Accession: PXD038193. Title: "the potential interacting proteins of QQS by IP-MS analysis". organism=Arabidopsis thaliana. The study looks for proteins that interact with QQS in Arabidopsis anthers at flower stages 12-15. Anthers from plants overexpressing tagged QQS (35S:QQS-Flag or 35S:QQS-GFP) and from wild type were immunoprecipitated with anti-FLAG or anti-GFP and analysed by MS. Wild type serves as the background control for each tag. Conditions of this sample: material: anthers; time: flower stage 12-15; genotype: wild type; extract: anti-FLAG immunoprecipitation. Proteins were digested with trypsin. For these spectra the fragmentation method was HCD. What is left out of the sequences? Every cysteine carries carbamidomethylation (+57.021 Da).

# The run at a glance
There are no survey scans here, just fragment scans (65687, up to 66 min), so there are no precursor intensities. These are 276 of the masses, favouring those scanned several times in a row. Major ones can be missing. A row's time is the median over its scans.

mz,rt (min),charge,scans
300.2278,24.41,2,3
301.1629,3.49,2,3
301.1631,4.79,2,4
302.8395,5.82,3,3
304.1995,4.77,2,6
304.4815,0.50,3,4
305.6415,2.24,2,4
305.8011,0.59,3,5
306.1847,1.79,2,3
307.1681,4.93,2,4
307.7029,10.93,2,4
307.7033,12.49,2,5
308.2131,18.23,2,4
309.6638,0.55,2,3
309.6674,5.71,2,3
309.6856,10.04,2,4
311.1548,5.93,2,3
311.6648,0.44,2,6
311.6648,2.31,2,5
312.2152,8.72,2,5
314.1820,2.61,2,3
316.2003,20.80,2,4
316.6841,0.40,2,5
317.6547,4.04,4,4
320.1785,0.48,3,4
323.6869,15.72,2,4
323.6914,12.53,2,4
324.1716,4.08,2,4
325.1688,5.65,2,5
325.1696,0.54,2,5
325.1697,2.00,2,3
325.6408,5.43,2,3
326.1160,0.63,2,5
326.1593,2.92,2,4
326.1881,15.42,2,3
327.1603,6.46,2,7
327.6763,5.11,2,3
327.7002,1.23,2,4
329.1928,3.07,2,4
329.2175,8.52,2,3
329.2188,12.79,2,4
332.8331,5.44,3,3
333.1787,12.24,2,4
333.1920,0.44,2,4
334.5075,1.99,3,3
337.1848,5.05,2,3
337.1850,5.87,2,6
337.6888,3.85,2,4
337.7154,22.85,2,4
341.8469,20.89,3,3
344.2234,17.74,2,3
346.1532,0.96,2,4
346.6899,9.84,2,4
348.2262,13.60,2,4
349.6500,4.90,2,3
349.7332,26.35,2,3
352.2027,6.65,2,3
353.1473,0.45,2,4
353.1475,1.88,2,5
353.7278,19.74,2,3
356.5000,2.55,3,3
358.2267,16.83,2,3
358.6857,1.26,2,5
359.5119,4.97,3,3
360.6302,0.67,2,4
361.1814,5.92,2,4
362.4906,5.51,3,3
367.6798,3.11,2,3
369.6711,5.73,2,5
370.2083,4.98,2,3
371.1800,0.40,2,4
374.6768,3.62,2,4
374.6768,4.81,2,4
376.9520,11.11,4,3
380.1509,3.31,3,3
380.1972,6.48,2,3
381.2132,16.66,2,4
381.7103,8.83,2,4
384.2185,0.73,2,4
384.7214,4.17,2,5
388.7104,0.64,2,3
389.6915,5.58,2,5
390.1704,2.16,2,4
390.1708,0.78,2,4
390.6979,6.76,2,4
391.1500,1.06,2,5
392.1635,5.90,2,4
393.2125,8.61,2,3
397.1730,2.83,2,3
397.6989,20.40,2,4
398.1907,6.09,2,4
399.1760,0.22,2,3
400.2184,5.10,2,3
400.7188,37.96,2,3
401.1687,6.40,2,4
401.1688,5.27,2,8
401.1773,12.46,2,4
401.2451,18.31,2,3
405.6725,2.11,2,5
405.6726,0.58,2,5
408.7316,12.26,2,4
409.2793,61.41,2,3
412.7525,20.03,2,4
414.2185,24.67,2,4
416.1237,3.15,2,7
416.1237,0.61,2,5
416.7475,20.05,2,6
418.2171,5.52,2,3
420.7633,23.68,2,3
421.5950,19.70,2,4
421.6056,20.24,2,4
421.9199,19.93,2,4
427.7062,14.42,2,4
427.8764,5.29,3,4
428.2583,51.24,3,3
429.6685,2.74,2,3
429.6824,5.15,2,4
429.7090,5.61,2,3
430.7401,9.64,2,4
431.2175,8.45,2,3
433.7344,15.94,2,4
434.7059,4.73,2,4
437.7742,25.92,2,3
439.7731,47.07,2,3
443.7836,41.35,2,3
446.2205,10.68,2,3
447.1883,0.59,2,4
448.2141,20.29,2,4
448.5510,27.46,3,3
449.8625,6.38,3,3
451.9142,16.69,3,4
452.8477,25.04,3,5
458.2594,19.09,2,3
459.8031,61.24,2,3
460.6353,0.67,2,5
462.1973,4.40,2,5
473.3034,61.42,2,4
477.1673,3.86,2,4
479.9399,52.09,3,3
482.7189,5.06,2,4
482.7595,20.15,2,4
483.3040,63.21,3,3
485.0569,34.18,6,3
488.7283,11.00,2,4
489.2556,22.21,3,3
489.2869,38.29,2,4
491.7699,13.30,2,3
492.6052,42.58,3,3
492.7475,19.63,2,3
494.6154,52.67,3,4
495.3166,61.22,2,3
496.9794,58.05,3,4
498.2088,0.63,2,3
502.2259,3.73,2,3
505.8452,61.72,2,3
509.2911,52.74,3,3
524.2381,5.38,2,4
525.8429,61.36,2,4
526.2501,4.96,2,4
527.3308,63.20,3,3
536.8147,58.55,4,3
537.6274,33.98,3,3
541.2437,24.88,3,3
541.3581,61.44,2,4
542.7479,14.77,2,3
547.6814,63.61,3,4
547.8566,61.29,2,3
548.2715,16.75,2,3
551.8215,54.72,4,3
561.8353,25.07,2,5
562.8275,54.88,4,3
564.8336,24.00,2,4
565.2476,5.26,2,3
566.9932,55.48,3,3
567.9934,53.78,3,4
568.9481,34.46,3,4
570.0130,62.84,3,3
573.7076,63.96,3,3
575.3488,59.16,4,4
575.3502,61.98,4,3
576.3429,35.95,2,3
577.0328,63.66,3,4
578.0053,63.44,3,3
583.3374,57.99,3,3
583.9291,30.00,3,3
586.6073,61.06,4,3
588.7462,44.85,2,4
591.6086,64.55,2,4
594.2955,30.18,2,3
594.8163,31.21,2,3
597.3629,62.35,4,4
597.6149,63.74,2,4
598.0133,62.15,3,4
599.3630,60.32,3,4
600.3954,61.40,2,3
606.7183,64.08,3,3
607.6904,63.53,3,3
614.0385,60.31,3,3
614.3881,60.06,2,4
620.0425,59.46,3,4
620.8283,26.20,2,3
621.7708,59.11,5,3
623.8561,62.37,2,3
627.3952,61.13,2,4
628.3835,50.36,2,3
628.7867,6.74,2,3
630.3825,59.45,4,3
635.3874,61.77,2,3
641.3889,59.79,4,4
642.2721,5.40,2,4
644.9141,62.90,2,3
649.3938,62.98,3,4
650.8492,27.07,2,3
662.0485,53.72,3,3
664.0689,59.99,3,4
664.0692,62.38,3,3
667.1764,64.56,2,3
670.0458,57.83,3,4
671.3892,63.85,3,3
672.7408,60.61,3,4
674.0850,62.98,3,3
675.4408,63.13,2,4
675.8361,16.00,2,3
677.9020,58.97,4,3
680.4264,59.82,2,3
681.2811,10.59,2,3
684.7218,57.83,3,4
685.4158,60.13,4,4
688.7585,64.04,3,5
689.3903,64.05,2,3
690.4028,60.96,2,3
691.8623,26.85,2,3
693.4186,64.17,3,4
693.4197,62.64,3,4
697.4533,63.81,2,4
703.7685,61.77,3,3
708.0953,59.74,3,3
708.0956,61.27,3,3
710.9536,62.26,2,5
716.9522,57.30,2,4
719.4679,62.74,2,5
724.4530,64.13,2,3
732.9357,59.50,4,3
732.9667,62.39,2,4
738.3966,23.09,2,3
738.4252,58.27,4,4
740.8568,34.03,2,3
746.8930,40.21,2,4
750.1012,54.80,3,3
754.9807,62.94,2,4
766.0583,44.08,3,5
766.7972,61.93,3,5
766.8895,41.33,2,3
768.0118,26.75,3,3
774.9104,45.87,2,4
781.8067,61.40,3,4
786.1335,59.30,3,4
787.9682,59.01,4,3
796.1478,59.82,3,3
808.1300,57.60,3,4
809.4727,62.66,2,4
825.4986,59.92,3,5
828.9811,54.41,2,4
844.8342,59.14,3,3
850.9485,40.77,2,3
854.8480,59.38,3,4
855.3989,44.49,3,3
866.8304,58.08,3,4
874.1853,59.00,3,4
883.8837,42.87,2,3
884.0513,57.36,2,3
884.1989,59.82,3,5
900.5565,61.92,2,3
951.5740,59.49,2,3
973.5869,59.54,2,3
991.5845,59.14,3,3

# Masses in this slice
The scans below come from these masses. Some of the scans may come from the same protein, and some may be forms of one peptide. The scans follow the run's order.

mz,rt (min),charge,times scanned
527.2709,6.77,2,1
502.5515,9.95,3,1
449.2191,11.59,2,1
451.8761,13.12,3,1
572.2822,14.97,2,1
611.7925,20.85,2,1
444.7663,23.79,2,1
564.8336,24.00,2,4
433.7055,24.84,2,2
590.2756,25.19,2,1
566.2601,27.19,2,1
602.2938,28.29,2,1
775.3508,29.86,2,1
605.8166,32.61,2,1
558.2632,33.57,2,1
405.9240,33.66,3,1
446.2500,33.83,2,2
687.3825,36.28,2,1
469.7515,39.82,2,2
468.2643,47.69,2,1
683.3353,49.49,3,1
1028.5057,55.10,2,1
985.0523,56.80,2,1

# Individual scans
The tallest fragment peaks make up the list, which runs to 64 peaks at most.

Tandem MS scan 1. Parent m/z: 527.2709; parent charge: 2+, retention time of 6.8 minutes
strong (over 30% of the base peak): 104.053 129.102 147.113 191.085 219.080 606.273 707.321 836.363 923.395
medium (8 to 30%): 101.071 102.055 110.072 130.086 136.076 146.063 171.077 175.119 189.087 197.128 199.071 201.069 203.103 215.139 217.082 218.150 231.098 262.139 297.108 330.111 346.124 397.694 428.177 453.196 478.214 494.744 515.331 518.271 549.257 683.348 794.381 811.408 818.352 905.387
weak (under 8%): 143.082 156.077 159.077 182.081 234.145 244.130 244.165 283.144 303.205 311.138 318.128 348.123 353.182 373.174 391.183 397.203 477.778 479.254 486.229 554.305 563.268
Ion assignments:
147.113: y1 +K
303.205: y3 +GV
554.305: y5 +NH
683.348: y6 +E
811.408: y7 +Q
129.102: y1-H2O
130.086: y1-NH3
794.381: y7-NH3
397.203: y7-H2O(2+)
397.694: y7-NH3(2+)
353.182: b3-H2O
102.055: a1
215.139: a2
518.271: precursor-H2O(2+)
101.071: immonium Q
110.072: immonium H
Top candidate: ELQENHGVK
Confidence in the match: 99%
Other possibilities: nothing close
Probably co-isolated: MSETGASEDK [z=2] - b2 219.080, y2 262.139, b3 348.123, y3 391.183, y4 478.214, y6 606.273, y7 707.321, y8 836.363, y9 923.395

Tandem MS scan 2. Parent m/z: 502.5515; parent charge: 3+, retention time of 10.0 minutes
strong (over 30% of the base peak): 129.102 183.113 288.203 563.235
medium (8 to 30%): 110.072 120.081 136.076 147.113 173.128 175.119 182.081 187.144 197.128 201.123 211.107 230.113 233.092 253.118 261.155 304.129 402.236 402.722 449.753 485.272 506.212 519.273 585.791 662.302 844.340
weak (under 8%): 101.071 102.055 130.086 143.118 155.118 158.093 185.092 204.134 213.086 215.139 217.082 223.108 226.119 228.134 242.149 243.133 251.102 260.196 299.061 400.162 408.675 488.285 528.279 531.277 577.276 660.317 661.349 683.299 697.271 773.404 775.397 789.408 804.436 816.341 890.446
Ion assignments:
175.119: y1 +R
506.212: y4 +GNC
563.235: y5 +G
662.302: y6 +V
697.271: b6
844.340: b7 +F
158.093: y1-NH3
816.341: a7
102.055: immonium E
110.072: immonium H
120.081: immonium F
Top candidate: VCHNEGFVGGNCR
Confidence in the match: 90%
Other possibilities: nothing close

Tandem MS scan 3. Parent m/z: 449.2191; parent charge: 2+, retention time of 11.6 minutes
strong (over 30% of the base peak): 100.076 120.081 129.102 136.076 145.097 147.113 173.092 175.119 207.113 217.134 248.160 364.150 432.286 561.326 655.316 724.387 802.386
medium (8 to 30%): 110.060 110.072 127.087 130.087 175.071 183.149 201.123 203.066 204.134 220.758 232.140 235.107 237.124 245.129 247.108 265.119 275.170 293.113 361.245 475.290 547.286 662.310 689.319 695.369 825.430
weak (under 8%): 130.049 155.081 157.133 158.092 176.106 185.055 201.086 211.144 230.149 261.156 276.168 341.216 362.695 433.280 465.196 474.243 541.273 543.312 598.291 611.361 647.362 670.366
Ion assignments:
147.113: y1 +K
204.134: y2 +G
275.170: y3 +A
475.290: y5 +SI
695.369: y7 +GY
203.066: b2 +DS
129.102: y1-H2O
130.087: y1-NH3
185.055: b2-H2O
175.071: a2
136.076: immonium Y
Top candidate: DSGYSIAGK
Confidence in the match: 99%
Other possibilities: nothing close
Probably co-isolated: ATYEAITK [z=2] - b2 173.092, y2 248.160, y3 361.245, b4 465.196, y5 561.326, y6 724.387, y7 825.430

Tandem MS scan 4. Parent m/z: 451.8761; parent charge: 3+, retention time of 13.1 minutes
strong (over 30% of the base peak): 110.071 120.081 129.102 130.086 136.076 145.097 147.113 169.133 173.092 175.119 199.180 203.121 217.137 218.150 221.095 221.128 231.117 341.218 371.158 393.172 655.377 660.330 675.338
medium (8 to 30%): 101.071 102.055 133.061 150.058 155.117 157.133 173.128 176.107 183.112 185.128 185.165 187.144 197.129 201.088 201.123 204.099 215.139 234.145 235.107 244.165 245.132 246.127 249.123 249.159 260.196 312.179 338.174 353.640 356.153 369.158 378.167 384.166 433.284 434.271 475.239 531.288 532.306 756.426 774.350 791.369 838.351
Ion assignments:
175.119: y1 +R
312.179: y2 +H
475.239: y3 +Y
369.158: y5(2+) +M[Oxidation]D
838.351: y6 +T
173.092: b2 +TA
774.350: y6-CH4SO
145.097: a2
102.055: immonium E
110.071: immonium H
136.076: immonium Y
Top candidate: TAETLTM[Oxidation]DYHR
Confidence in the match: 99%
Other possibilities: nothing close

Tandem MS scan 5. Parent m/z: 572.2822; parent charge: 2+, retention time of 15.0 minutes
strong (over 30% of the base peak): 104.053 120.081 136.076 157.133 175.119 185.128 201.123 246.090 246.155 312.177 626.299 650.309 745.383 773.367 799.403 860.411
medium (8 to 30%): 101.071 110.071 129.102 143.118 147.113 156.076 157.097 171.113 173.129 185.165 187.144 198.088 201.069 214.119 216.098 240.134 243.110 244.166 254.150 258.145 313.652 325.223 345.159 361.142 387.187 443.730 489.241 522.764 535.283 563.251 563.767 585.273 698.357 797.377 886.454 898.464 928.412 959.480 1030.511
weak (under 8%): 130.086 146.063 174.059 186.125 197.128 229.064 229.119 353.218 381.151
Ion assignments:
175.119: y1 +R
312.177: y2 +H
585.273: y5 +SAD
698.357: y6 +L
799.403: y7 +T
246.090: b2 +MN
345.159: b3 +V
229.064: b2-NH3
563.767: precursor-NH3(2+)
387.187: internal-LSAD
104.053: immonium M
110.071: immonium H
Top candidate: MNVTLSADHR
Confidence in the match: 99%
Other possibilities: nothing close

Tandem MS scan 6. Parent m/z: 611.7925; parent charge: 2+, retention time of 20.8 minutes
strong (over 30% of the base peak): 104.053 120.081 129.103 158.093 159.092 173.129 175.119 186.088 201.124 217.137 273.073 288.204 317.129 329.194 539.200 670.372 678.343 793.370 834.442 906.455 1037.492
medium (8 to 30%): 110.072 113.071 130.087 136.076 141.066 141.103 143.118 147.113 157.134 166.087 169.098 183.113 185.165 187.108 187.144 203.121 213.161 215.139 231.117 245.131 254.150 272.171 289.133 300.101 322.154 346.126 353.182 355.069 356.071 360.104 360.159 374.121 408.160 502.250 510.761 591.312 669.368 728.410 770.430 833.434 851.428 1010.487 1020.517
Ion assignments:
175.119: y1 +R
288.204: y2 +L
591.312: y5 +STD
678.343: y6 +S
793.370: y7 +D
906.455: y8 +L
1037.492: y9 +M
186.088: b2 +NA
317.129: b3 +M
300.101: b3-NH3
158.093: a2
289.133: a3
217.137: internal-ML-CO
245.131: internal-ML
360.159: internal-MLD
104.053: immonium M
Top candidate: NAMLDSSTDLR
Confidence in the match: 99%
Other possibilities: nothing close

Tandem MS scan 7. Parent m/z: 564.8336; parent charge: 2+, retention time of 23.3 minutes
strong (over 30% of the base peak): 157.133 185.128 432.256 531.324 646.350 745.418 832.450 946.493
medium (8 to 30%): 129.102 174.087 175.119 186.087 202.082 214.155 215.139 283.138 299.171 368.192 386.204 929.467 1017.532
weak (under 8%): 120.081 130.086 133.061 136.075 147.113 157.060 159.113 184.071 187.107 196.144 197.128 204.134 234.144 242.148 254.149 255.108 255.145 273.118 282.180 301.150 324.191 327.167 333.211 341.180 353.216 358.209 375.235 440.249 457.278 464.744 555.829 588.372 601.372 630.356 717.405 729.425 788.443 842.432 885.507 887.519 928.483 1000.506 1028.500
Ion assignments:
147.113: y1 +K
234.144: y2 +S
333.211: y3 +V
588.372: y6 +VGV
717.405: y7 +E
788.443: y8 +A
887.519: y9 +V
242.148: b2 +QI
129.102: y1-H2O
130.086: y1-NH3
324.191: b3-NH3
214.155: a2
555.829: precursor-H2O(2+)
Top candidate: QIVAEVGVVSK
Confidence in the match: 90%
Other possibilities: nothing close
Probably co-isolated: LANSVDVGSLR [z=2] - y1 175.119, b2 185.128, b3 299.171, y3 375.235, b4 386.204, y4 432.256, y5 531.324, y6 646.350, y7 745.418, y8 832.450, y9 946.493, y10 1017.532

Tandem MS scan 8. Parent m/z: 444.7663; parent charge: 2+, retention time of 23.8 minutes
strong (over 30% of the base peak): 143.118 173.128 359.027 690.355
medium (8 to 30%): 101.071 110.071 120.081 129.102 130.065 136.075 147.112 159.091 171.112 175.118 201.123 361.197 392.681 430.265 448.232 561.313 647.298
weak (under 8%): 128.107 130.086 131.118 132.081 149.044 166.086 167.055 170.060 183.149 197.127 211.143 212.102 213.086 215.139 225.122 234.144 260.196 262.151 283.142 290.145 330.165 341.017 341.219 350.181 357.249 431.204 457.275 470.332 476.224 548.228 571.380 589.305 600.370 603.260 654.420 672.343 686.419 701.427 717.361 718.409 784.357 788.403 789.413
Ion assignments:
147.112: y1 +K
260.196: y2 +I
470.332: y4 +PI
571.380: y5 +T
718.409: y6 +M[Oxidation]
171.112: b2 +GL
129.102: y1-H2O
130.086: y1-NH3
654.420: y6-CH4SO
143.118: a2
Top candidate: GLM[Oxidation]TPIIK
Confidence in the match: 99%
Other possibilities: nothing close
Probably co-isolated: VAQLDWR [z=2] - y1 175.118, y2 361.197, y3 476.224, y4 589.305, y5 717.361, y6 788.403

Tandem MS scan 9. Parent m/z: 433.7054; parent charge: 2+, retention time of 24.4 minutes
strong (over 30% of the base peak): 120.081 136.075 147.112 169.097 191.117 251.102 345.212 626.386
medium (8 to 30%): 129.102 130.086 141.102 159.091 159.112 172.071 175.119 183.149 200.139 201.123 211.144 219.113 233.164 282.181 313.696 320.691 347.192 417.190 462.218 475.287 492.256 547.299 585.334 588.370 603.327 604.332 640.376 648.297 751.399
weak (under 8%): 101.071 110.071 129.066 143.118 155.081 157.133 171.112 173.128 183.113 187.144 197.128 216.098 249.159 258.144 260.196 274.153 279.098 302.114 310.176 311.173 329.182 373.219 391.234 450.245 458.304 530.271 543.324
Ion assignments:
147.112: y1 +K
347.192: y3 +AE
462.218: y4 +D
648.297: y5 +W
219.113: b2 +AF
129.102: y1-H2O
130.086: y1-NH3
258.144: y2-H2O
329.182: y3-H2O
191.117: a2
120.081: immonium F
159.091: immonium W
Top candidate: AFWDAEK
Confidence in the match: 95%
Other possibilities: nothing close

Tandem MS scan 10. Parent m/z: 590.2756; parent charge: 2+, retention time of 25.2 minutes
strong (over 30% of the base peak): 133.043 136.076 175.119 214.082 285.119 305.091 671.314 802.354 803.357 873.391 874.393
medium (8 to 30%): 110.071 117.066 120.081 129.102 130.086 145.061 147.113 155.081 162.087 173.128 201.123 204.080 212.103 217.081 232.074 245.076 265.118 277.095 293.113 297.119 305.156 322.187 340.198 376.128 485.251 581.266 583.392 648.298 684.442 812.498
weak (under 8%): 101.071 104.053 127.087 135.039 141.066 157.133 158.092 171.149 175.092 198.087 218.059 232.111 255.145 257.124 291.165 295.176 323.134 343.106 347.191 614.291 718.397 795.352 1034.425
Against scan 9, the neutral mass is about 313.14 Da heavier. Shared peaks include that scan's y1, y3 and y5.
Ion assignments:
147.113: y1 +K
347.191: y3 +AE
648.298: y5 +WD
795.352: y6 +F
129.102: y1-H2O
130.086: y1-NH3
297.119: b3-NH3
101.071: a1
581.266: precursor-H2O(2+)
120.081: immonium F
Top candidate: QANAFWDAEK
Confidence in the match: 90%
Other possibilities: nothing close

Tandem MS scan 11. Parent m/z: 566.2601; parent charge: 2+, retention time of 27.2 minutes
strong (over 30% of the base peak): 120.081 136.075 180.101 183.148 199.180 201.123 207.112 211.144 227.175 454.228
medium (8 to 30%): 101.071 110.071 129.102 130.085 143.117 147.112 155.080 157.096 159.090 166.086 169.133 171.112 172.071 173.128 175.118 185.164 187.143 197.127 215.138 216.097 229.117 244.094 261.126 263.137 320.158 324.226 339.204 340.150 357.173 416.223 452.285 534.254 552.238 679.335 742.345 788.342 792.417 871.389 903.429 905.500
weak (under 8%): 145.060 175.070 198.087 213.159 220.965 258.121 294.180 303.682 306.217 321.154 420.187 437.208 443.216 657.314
Ion assignments:
166.086: y1 +F
263.137: y2 +P
320.158: y3 +G
742.345: y7
871.389: y8 +E
261.126: b2 +LM[Oxidation]
197.127: b2-CH4SO
110.071: immonium H
120.081: immonium F
Top candidate: LM[Oxidation]EGEHVGPF
Confidence in the match: 60%
Other possibilities: anything else (confidence 40%)

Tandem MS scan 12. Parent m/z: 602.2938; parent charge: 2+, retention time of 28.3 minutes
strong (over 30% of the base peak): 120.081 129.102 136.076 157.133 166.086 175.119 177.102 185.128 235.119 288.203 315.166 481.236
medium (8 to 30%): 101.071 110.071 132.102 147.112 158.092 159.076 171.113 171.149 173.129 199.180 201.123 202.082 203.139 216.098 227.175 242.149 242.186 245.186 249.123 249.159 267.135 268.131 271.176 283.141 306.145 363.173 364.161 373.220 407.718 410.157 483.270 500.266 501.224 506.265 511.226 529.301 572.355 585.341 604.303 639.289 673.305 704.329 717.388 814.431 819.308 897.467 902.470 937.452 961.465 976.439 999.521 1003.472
Ion assignments:
166.086: y1 +F
267.135: y2 +T
185.128: b2 +LA
937.452: b9
249.123: y2-H2O
306.145: y3-H2O
363.173: y4-H2O
639.289: y6-NH3
501.224: y9-H2O(2+)
157.133: a2
216.098: internal-GGT
364.161: internal-PHE
511.226: internal-PHEF
101.071: immonium Q
110.071: immonium H
120.081: immonium F
Top candidate: LAPHEFQGGTF
Confidence in the match: 30%
Other possibilities: anything else (confidence 70%)

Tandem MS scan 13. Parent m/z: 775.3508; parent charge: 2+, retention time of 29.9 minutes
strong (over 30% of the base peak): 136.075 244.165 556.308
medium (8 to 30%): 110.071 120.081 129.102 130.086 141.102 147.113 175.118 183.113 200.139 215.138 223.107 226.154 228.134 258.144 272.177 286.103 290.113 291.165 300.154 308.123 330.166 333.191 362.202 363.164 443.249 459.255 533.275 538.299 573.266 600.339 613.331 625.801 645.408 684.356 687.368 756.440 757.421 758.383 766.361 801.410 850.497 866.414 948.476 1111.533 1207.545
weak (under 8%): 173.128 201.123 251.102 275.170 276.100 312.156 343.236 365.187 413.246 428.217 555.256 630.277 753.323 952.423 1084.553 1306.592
Ion assignments:
147.113: y1 +K
275.170: y2 +Q
600.339: y5 +PEV
687.368: y6 +S
801.410: y7 +N
948.476: y8 +F
1111.533: y9 +Y
251.102: b2 +YS
308.123: b3 +G
129.102: y1-H2O
130.086: y1-NH3
258.144: y2-NH3
290.113: b3-H2O
223.107: a2
276.100: internal-SGM
120.081: immonium F
136.075: immonium Y
Top candidate: YSGMYFNSPEVQK
Confidence in the match: 99%
Other possibilities: nothing close

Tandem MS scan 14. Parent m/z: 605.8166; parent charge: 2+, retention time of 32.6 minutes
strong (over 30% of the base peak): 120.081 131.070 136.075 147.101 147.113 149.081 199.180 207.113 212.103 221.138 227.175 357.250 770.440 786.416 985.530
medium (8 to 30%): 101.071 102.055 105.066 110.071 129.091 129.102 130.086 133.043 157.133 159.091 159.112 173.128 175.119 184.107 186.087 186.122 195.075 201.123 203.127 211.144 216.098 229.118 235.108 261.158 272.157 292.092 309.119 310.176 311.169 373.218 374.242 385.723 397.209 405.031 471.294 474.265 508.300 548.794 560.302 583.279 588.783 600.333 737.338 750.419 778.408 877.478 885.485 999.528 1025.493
Ion assignments:
147.113: y1 +K
357.250: y3 +PL
471.294: y4 +N
600.333: y5 +E
786.416: y6 +W
885.485: y7 +V
999.528: y8 +N
548.794: y9(2+) +P
212.103: b2 +NP
129.102: y1-H2O
130.086: y1-NH3
195.075: b2-NH3
309.119: b3-NH3
184.107: a2
102.055: immonium E
159.091: immonium W
Top candidate: NPNVWENPLK
Confidence in the match: 99%
Other possibilities: nothing close
Probably co-isolated: ILSQPLADIGGK [z=2] - b2 227.175, y3 261.158, y4 374.242, y6 560.302, y8 770.440, y10 985.530

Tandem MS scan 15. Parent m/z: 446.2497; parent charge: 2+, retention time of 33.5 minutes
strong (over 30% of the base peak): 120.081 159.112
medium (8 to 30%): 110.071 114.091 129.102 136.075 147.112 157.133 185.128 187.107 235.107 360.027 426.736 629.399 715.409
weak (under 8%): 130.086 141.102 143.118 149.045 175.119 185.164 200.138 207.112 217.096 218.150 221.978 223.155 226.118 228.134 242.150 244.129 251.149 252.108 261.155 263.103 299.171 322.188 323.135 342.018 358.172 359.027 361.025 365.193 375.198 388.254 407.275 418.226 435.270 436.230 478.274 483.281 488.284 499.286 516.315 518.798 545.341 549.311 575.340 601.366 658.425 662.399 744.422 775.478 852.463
Ion assignments:
147.112: y1 +K
218.150: y2 +A
388.254: y4 +GL
516.315: y5 +Q
629.399: y6 +L
744.422: y7 +D
263.103: b2 +FD
129.102: y1-H2O
130.086: y1-NH3
200.138: y2-H2O
499.286: y5-NH3
358.172: b3-H2O
235.107: a2
242.150: internal-GLA
299.171: internal-LQG
120.081: immonium F
Top candidate: FDLQGLAK
Confidence in the match: 99%
Other possibilities: nothing close
Probably co-isolated: SVIALHNLINNK [z=3] - b2 187.107, y2 261.155, y3 375.198, y4 488.284, y5 601.366, y6 715.409

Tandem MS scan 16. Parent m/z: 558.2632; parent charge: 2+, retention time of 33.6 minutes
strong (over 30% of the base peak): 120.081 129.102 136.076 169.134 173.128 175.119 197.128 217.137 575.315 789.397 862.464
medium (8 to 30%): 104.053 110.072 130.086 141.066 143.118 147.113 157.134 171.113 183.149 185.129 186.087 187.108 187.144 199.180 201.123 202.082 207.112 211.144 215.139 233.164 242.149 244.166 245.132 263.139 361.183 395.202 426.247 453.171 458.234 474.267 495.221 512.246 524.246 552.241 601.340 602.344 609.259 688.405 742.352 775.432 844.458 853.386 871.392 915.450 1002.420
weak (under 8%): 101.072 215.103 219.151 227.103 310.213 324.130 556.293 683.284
Ion assignments:
263.139: y2 +PF
556.293: y5 +HVG
742.352: y7 +GE
871.392: y8 +E
245.132: b2 +LM
853.386: b8
217.137: a2
324.130: internal-GEH
453.171: internal-EGEH
104.053: immonium M
110.072: immonium H
120.081: immonium F
Top candidate: LMEGEHVGPF
Confidence in the match: 75%
Other possibilities: anything else (confidence 25%)

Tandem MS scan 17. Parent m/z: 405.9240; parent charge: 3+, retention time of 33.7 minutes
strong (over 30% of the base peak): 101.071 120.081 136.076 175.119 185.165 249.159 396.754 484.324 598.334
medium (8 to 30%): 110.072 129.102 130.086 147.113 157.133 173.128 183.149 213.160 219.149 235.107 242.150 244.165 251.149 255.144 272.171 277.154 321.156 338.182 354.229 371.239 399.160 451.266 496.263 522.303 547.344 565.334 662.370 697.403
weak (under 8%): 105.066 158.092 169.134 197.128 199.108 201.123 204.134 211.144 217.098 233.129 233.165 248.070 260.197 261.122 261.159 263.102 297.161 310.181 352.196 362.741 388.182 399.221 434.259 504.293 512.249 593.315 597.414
Ion assignments:
175.119: y1 +R
272.171: y2 +P
371.239: y3 +V
484.324: y4 +L
597.414: y5 +L
251.149: b2 +LH
352.196: b3 +T
451.266: b4 +V
522.303: b5 +A
310.181: b6(2+) +P
158.092: y1-NH3
255.144: y2-NH3
504.293: b5-H2O
110.072: immonium H
Top candidate: LHTVAPLLVPR
Confidence in the match: 99%
Other possibilities: nothing close

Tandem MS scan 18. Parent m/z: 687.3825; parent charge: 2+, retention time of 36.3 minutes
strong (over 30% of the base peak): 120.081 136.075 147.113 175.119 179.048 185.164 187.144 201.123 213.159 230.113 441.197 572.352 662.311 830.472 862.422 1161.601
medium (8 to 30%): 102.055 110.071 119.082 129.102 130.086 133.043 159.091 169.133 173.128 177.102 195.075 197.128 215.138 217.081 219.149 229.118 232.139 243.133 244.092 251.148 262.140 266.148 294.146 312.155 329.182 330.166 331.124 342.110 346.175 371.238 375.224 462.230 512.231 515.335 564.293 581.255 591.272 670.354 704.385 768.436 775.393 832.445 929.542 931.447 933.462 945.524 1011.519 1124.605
Ion assignments:
147.113: y1 +K
262.140: y2 +D
375.224: y3 +I
704.385: y6 +SEI
832.445: y7 +Q
945.524: y8 +L
1161.601: y10 +TD
213.159: b2 +LV
129.102: y1-H2O
130.086: y1-NH3
185.164: a2
102.055: immonium E
Top candidate: LVTDLQSEIIDK
Confidence in the match: 99%
Other possibilities: nothing close

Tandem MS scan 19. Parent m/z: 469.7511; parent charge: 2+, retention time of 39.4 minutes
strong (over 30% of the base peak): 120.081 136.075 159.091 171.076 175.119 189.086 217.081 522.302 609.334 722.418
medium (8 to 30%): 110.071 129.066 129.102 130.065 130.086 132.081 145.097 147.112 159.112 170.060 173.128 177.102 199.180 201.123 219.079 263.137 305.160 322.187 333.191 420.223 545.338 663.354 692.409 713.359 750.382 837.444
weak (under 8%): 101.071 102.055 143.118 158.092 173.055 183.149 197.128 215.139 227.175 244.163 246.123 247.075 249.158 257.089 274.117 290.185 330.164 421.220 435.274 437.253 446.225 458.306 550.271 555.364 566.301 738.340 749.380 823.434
Ion assignments:
175.119: y1 +R
322.187: y2 +F
435.274: y3 +L
522.302: y4 +S
609.334: y5 +S
722.418: y6 +I
837.444: y7 +D
217.081: b2 +TD
330.164: b3 +I
158.092: y1-NH3
305.160: y2-NH3
189.086: a2
120.081: immonium F
Top candidate: TDISSLFR
Confidence in the match: 99%
Other possibilities: nothing close

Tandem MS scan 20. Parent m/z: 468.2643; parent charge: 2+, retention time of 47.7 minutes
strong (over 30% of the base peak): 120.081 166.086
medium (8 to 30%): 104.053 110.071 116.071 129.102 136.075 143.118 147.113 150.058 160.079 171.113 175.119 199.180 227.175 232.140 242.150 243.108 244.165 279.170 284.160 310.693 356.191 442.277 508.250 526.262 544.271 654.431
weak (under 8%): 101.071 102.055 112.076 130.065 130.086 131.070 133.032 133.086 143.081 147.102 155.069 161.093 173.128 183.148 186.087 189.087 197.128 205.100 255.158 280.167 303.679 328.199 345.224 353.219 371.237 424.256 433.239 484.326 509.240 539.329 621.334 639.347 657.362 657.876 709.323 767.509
Ion assignments:
166.086: y1 +F
279.170: y2 +L
189.087: b2 +ST
544.271: b6
657.362: b7 +I
284.160: b3-H2O
526.262: b6-H2O
639.347: b7-H2O
161.093: a2
243.108: internal-GGQ
356.191: internal-IGGQ
101.071: immonium Q
120.081: immonium F
Top candidate: STIGGQILF
Confidence in the match: 98%
Other possibilities: nothing close

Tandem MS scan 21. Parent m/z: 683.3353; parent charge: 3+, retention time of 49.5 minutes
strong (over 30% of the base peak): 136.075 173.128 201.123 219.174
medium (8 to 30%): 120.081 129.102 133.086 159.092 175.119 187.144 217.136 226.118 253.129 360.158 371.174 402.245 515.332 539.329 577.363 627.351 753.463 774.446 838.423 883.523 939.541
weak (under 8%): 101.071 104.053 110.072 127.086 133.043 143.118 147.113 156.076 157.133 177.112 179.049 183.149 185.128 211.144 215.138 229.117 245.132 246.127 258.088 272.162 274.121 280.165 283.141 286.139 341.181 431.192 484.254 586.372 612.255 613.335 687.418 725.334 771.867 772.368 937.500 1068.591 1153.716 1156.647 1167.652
Ion assignments:
175.119: y1 +R
402.245: y4 +GGL
515.332: y5 +L
586.372: y6 +A
687.418: y7 +T
774.446: y8 +S
937.500: y9 +Y
771.867: y14(2+)
201.123: b2 +SL
272.162: b3 +A
341.181: b4-H2O
173.128: a2
283.141: internal-PQG
101.071: immonium Q
120.081: immonium F
133.043: immonium C(cam)
136.075: immonium Y
772.368: y14(2+) isotope
Top candidate: SLASFPQGCYYSTALGGLR
Confidence in the match: 99%
Other possibilities: nothing close

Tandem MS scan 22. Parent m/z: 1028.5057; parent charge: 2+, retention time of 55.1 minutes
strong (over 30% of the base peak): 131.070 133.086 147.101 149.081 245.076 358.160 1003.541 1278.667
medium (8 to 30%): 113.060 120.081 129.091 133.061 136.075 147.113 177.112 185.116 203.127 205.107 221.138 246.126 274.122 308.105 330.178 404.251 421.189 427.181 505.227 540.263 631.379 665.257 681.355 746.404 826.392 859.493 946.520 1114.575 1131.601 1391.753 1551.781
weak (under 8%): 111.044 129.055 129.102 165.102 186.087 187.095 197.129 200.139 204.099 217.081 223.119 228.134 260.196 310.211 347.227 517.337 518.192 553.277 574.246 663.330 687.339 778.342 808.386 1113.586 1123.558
Ion assignments:
147.113: y1 +K
260.196: y2 +L
347.227: y3 +S
404.251: y4 +G
517.337: y5 +L
631.379: y6 +N
746.404: y7 +D
859.493: y8 +L
946.520: y9 +S
1003.541: y10 +G
1131.601: y11 +Q
1278.667: y12 +F
1391.753: y13 +L
1551.781: y14 +C
245.076: b2 +DE
358.160: b3 +I
505.227: b4 +F
665.257: b5 +C
778.342: b6 +L
129.102: y1-H2O
1113.586: y11-H2O
1114.575: y11-NH3
217.081: a2
186.087: internal-QG
200.139: internal-NL-CO
228.134: internal-NL
246.126: internal-CL-CO
274.122: internal-CL
308.105: internal-FC
421.189: internal-IFC
120.081: immonium F
Top candidate: DEIFCLFQGSLDNLGSLK
Confidence in the match: 99%
Other possibilities: nothing close

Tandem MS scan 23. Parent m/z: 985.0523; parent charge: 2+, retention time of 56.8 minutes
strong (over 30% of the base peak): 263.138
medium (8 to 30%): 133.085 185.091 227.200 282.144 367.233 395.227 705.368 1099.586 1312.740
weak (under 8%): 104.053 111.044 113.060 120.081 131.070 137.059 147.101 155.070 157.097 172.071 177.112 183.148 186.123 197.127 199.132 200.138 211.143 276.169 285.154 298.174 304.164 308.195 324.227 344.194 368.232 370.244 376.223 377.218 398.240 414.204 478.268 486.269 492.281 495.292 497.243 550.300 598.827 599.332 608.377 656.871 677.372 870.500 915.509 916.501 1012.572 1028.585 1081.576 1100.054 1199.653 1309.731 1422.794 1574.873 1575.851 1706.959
Ion assignments:
263.138: y2 +PF
376.223: y3 +L
870.500: y8
1574.873: y15
185.091: b2 +SP
282.144: b3 +P
395.227: b4 +L
492.281: b5 +P
1099.586: b11
1309.731: b13 +PI
1422.794: b14 +I
1706.959: b17 +GNL
377.218: b4-H2O
1081.576: b11-H2O
1575.851: b16-H2O
157.097: a2
367.233: a4
172.071: internal-GN
183.148: internal-PL-CO
211.143: internal-PL
285.154: internal-IGN
308.195: internal-PPL
324.227: internal-LPI
398.240: internal-IIGN
495.292: internal-PIIGN
608.377: internal-PIIGNL
120.081: immonium F
Top candidate: SPPLPPGPWGLPIIGNLPF
Confidence in the match: 99%
Other possibilities: nothing close

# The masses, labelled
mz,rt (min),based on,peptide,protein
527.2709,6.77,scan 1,ELQENHGVK,LTA3
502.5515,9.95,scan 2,VCHNEGFVGGNCR,PDF2.2
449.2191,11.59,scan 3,DSGYSIAGK,RZ1C
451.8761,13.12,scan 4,TAETLTM[Oxidation]DYHR,UXS2 (or a close relative)
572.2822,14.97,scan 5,MNVTLSADHR,LTA3
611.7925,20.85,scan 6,NAMLDSSTDLR,Cytochrome P450 (A0A654G845)
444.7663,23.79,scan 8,GLM[Oxidation]TPIIK,LTA3
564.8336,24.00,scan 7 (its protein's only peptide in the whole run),QIVAEVGVVSK,RRP41 (rests on one peptide)
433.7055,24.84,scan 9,AFWDAEK,LTA3
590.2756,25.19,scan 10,QANAFWDAEK,LTA3
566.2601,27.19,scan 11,LM[Oxidation]EGEHVGPF (uncertain),"UXS2 (or a close relative), if the peptide is right"
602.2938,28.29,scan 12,LAPHEFQGGTF (only a guess),"LTA3, if the peptide is right"
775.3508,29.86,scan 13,YSGMYFNSPEVQK,SCPL26
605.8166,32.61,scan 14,NPNVWENPLK,Cytochrome P450 (A0A654G845)
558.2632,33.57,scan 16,LMEGEHVGPF (uncertain),"UXS2 (or a close relative), if the peptide is right"
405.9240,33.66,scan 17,LHTVAPLLVPR,Cytochrome P450 (A0A654G845)
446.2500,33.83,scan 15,FDLQGLAK,Cytochrome P450 (A0A654G845)
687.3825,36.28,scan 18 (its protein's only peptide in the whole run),LVTDLQSEIIDK,At3g53970 (rests on one peptide)
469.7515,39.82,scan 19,TDISSLFR,Cytochrome P450 (A0A654G845)
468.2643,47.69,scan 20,STIGGQILF,T10F20.8 protein (Q9LMS7)
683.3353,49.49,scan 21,SLASFPQGCYYSTALGGLR,hypothetical protein (A0A178UAU4)
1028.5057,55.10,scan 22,DEIFCLFQGSLDNLGSLK,hypothetical protein (A0A178UAU4)
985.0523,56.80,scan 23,SPPLPPGPWGLPIIGNLPF,Cytochrome P450 (A0A654G845)

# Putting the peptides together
- Scans 1, 5, 8, 9 and 10: 5 peptides of Dihydrolipoyllysine-residue acetyltransferase component 1 of pyruvate dehydrogenase complex, mitochondrial (LTA3, Q0WQF7). These scans cover residues 450-458, 478-487, 507-514 and 602-611 of its 637 residues. Scan 12 may belong here too.
- Scans 6, 14, 15, 17, 19 and 23: 6 peptides of Cytochrome P450 (AN1_LOCUS24677, A0A654G845). These scans cover residues 2-9, 43-61, 152-162, 244-251, 379-389 and 418-427 of its 519 residues.
- Scans 21 and 22: 2 peptides of hypothetical protein (At5g19140, A0A178UAU4). These scans cover residues 74-91 and 182-200 of its 234 residues.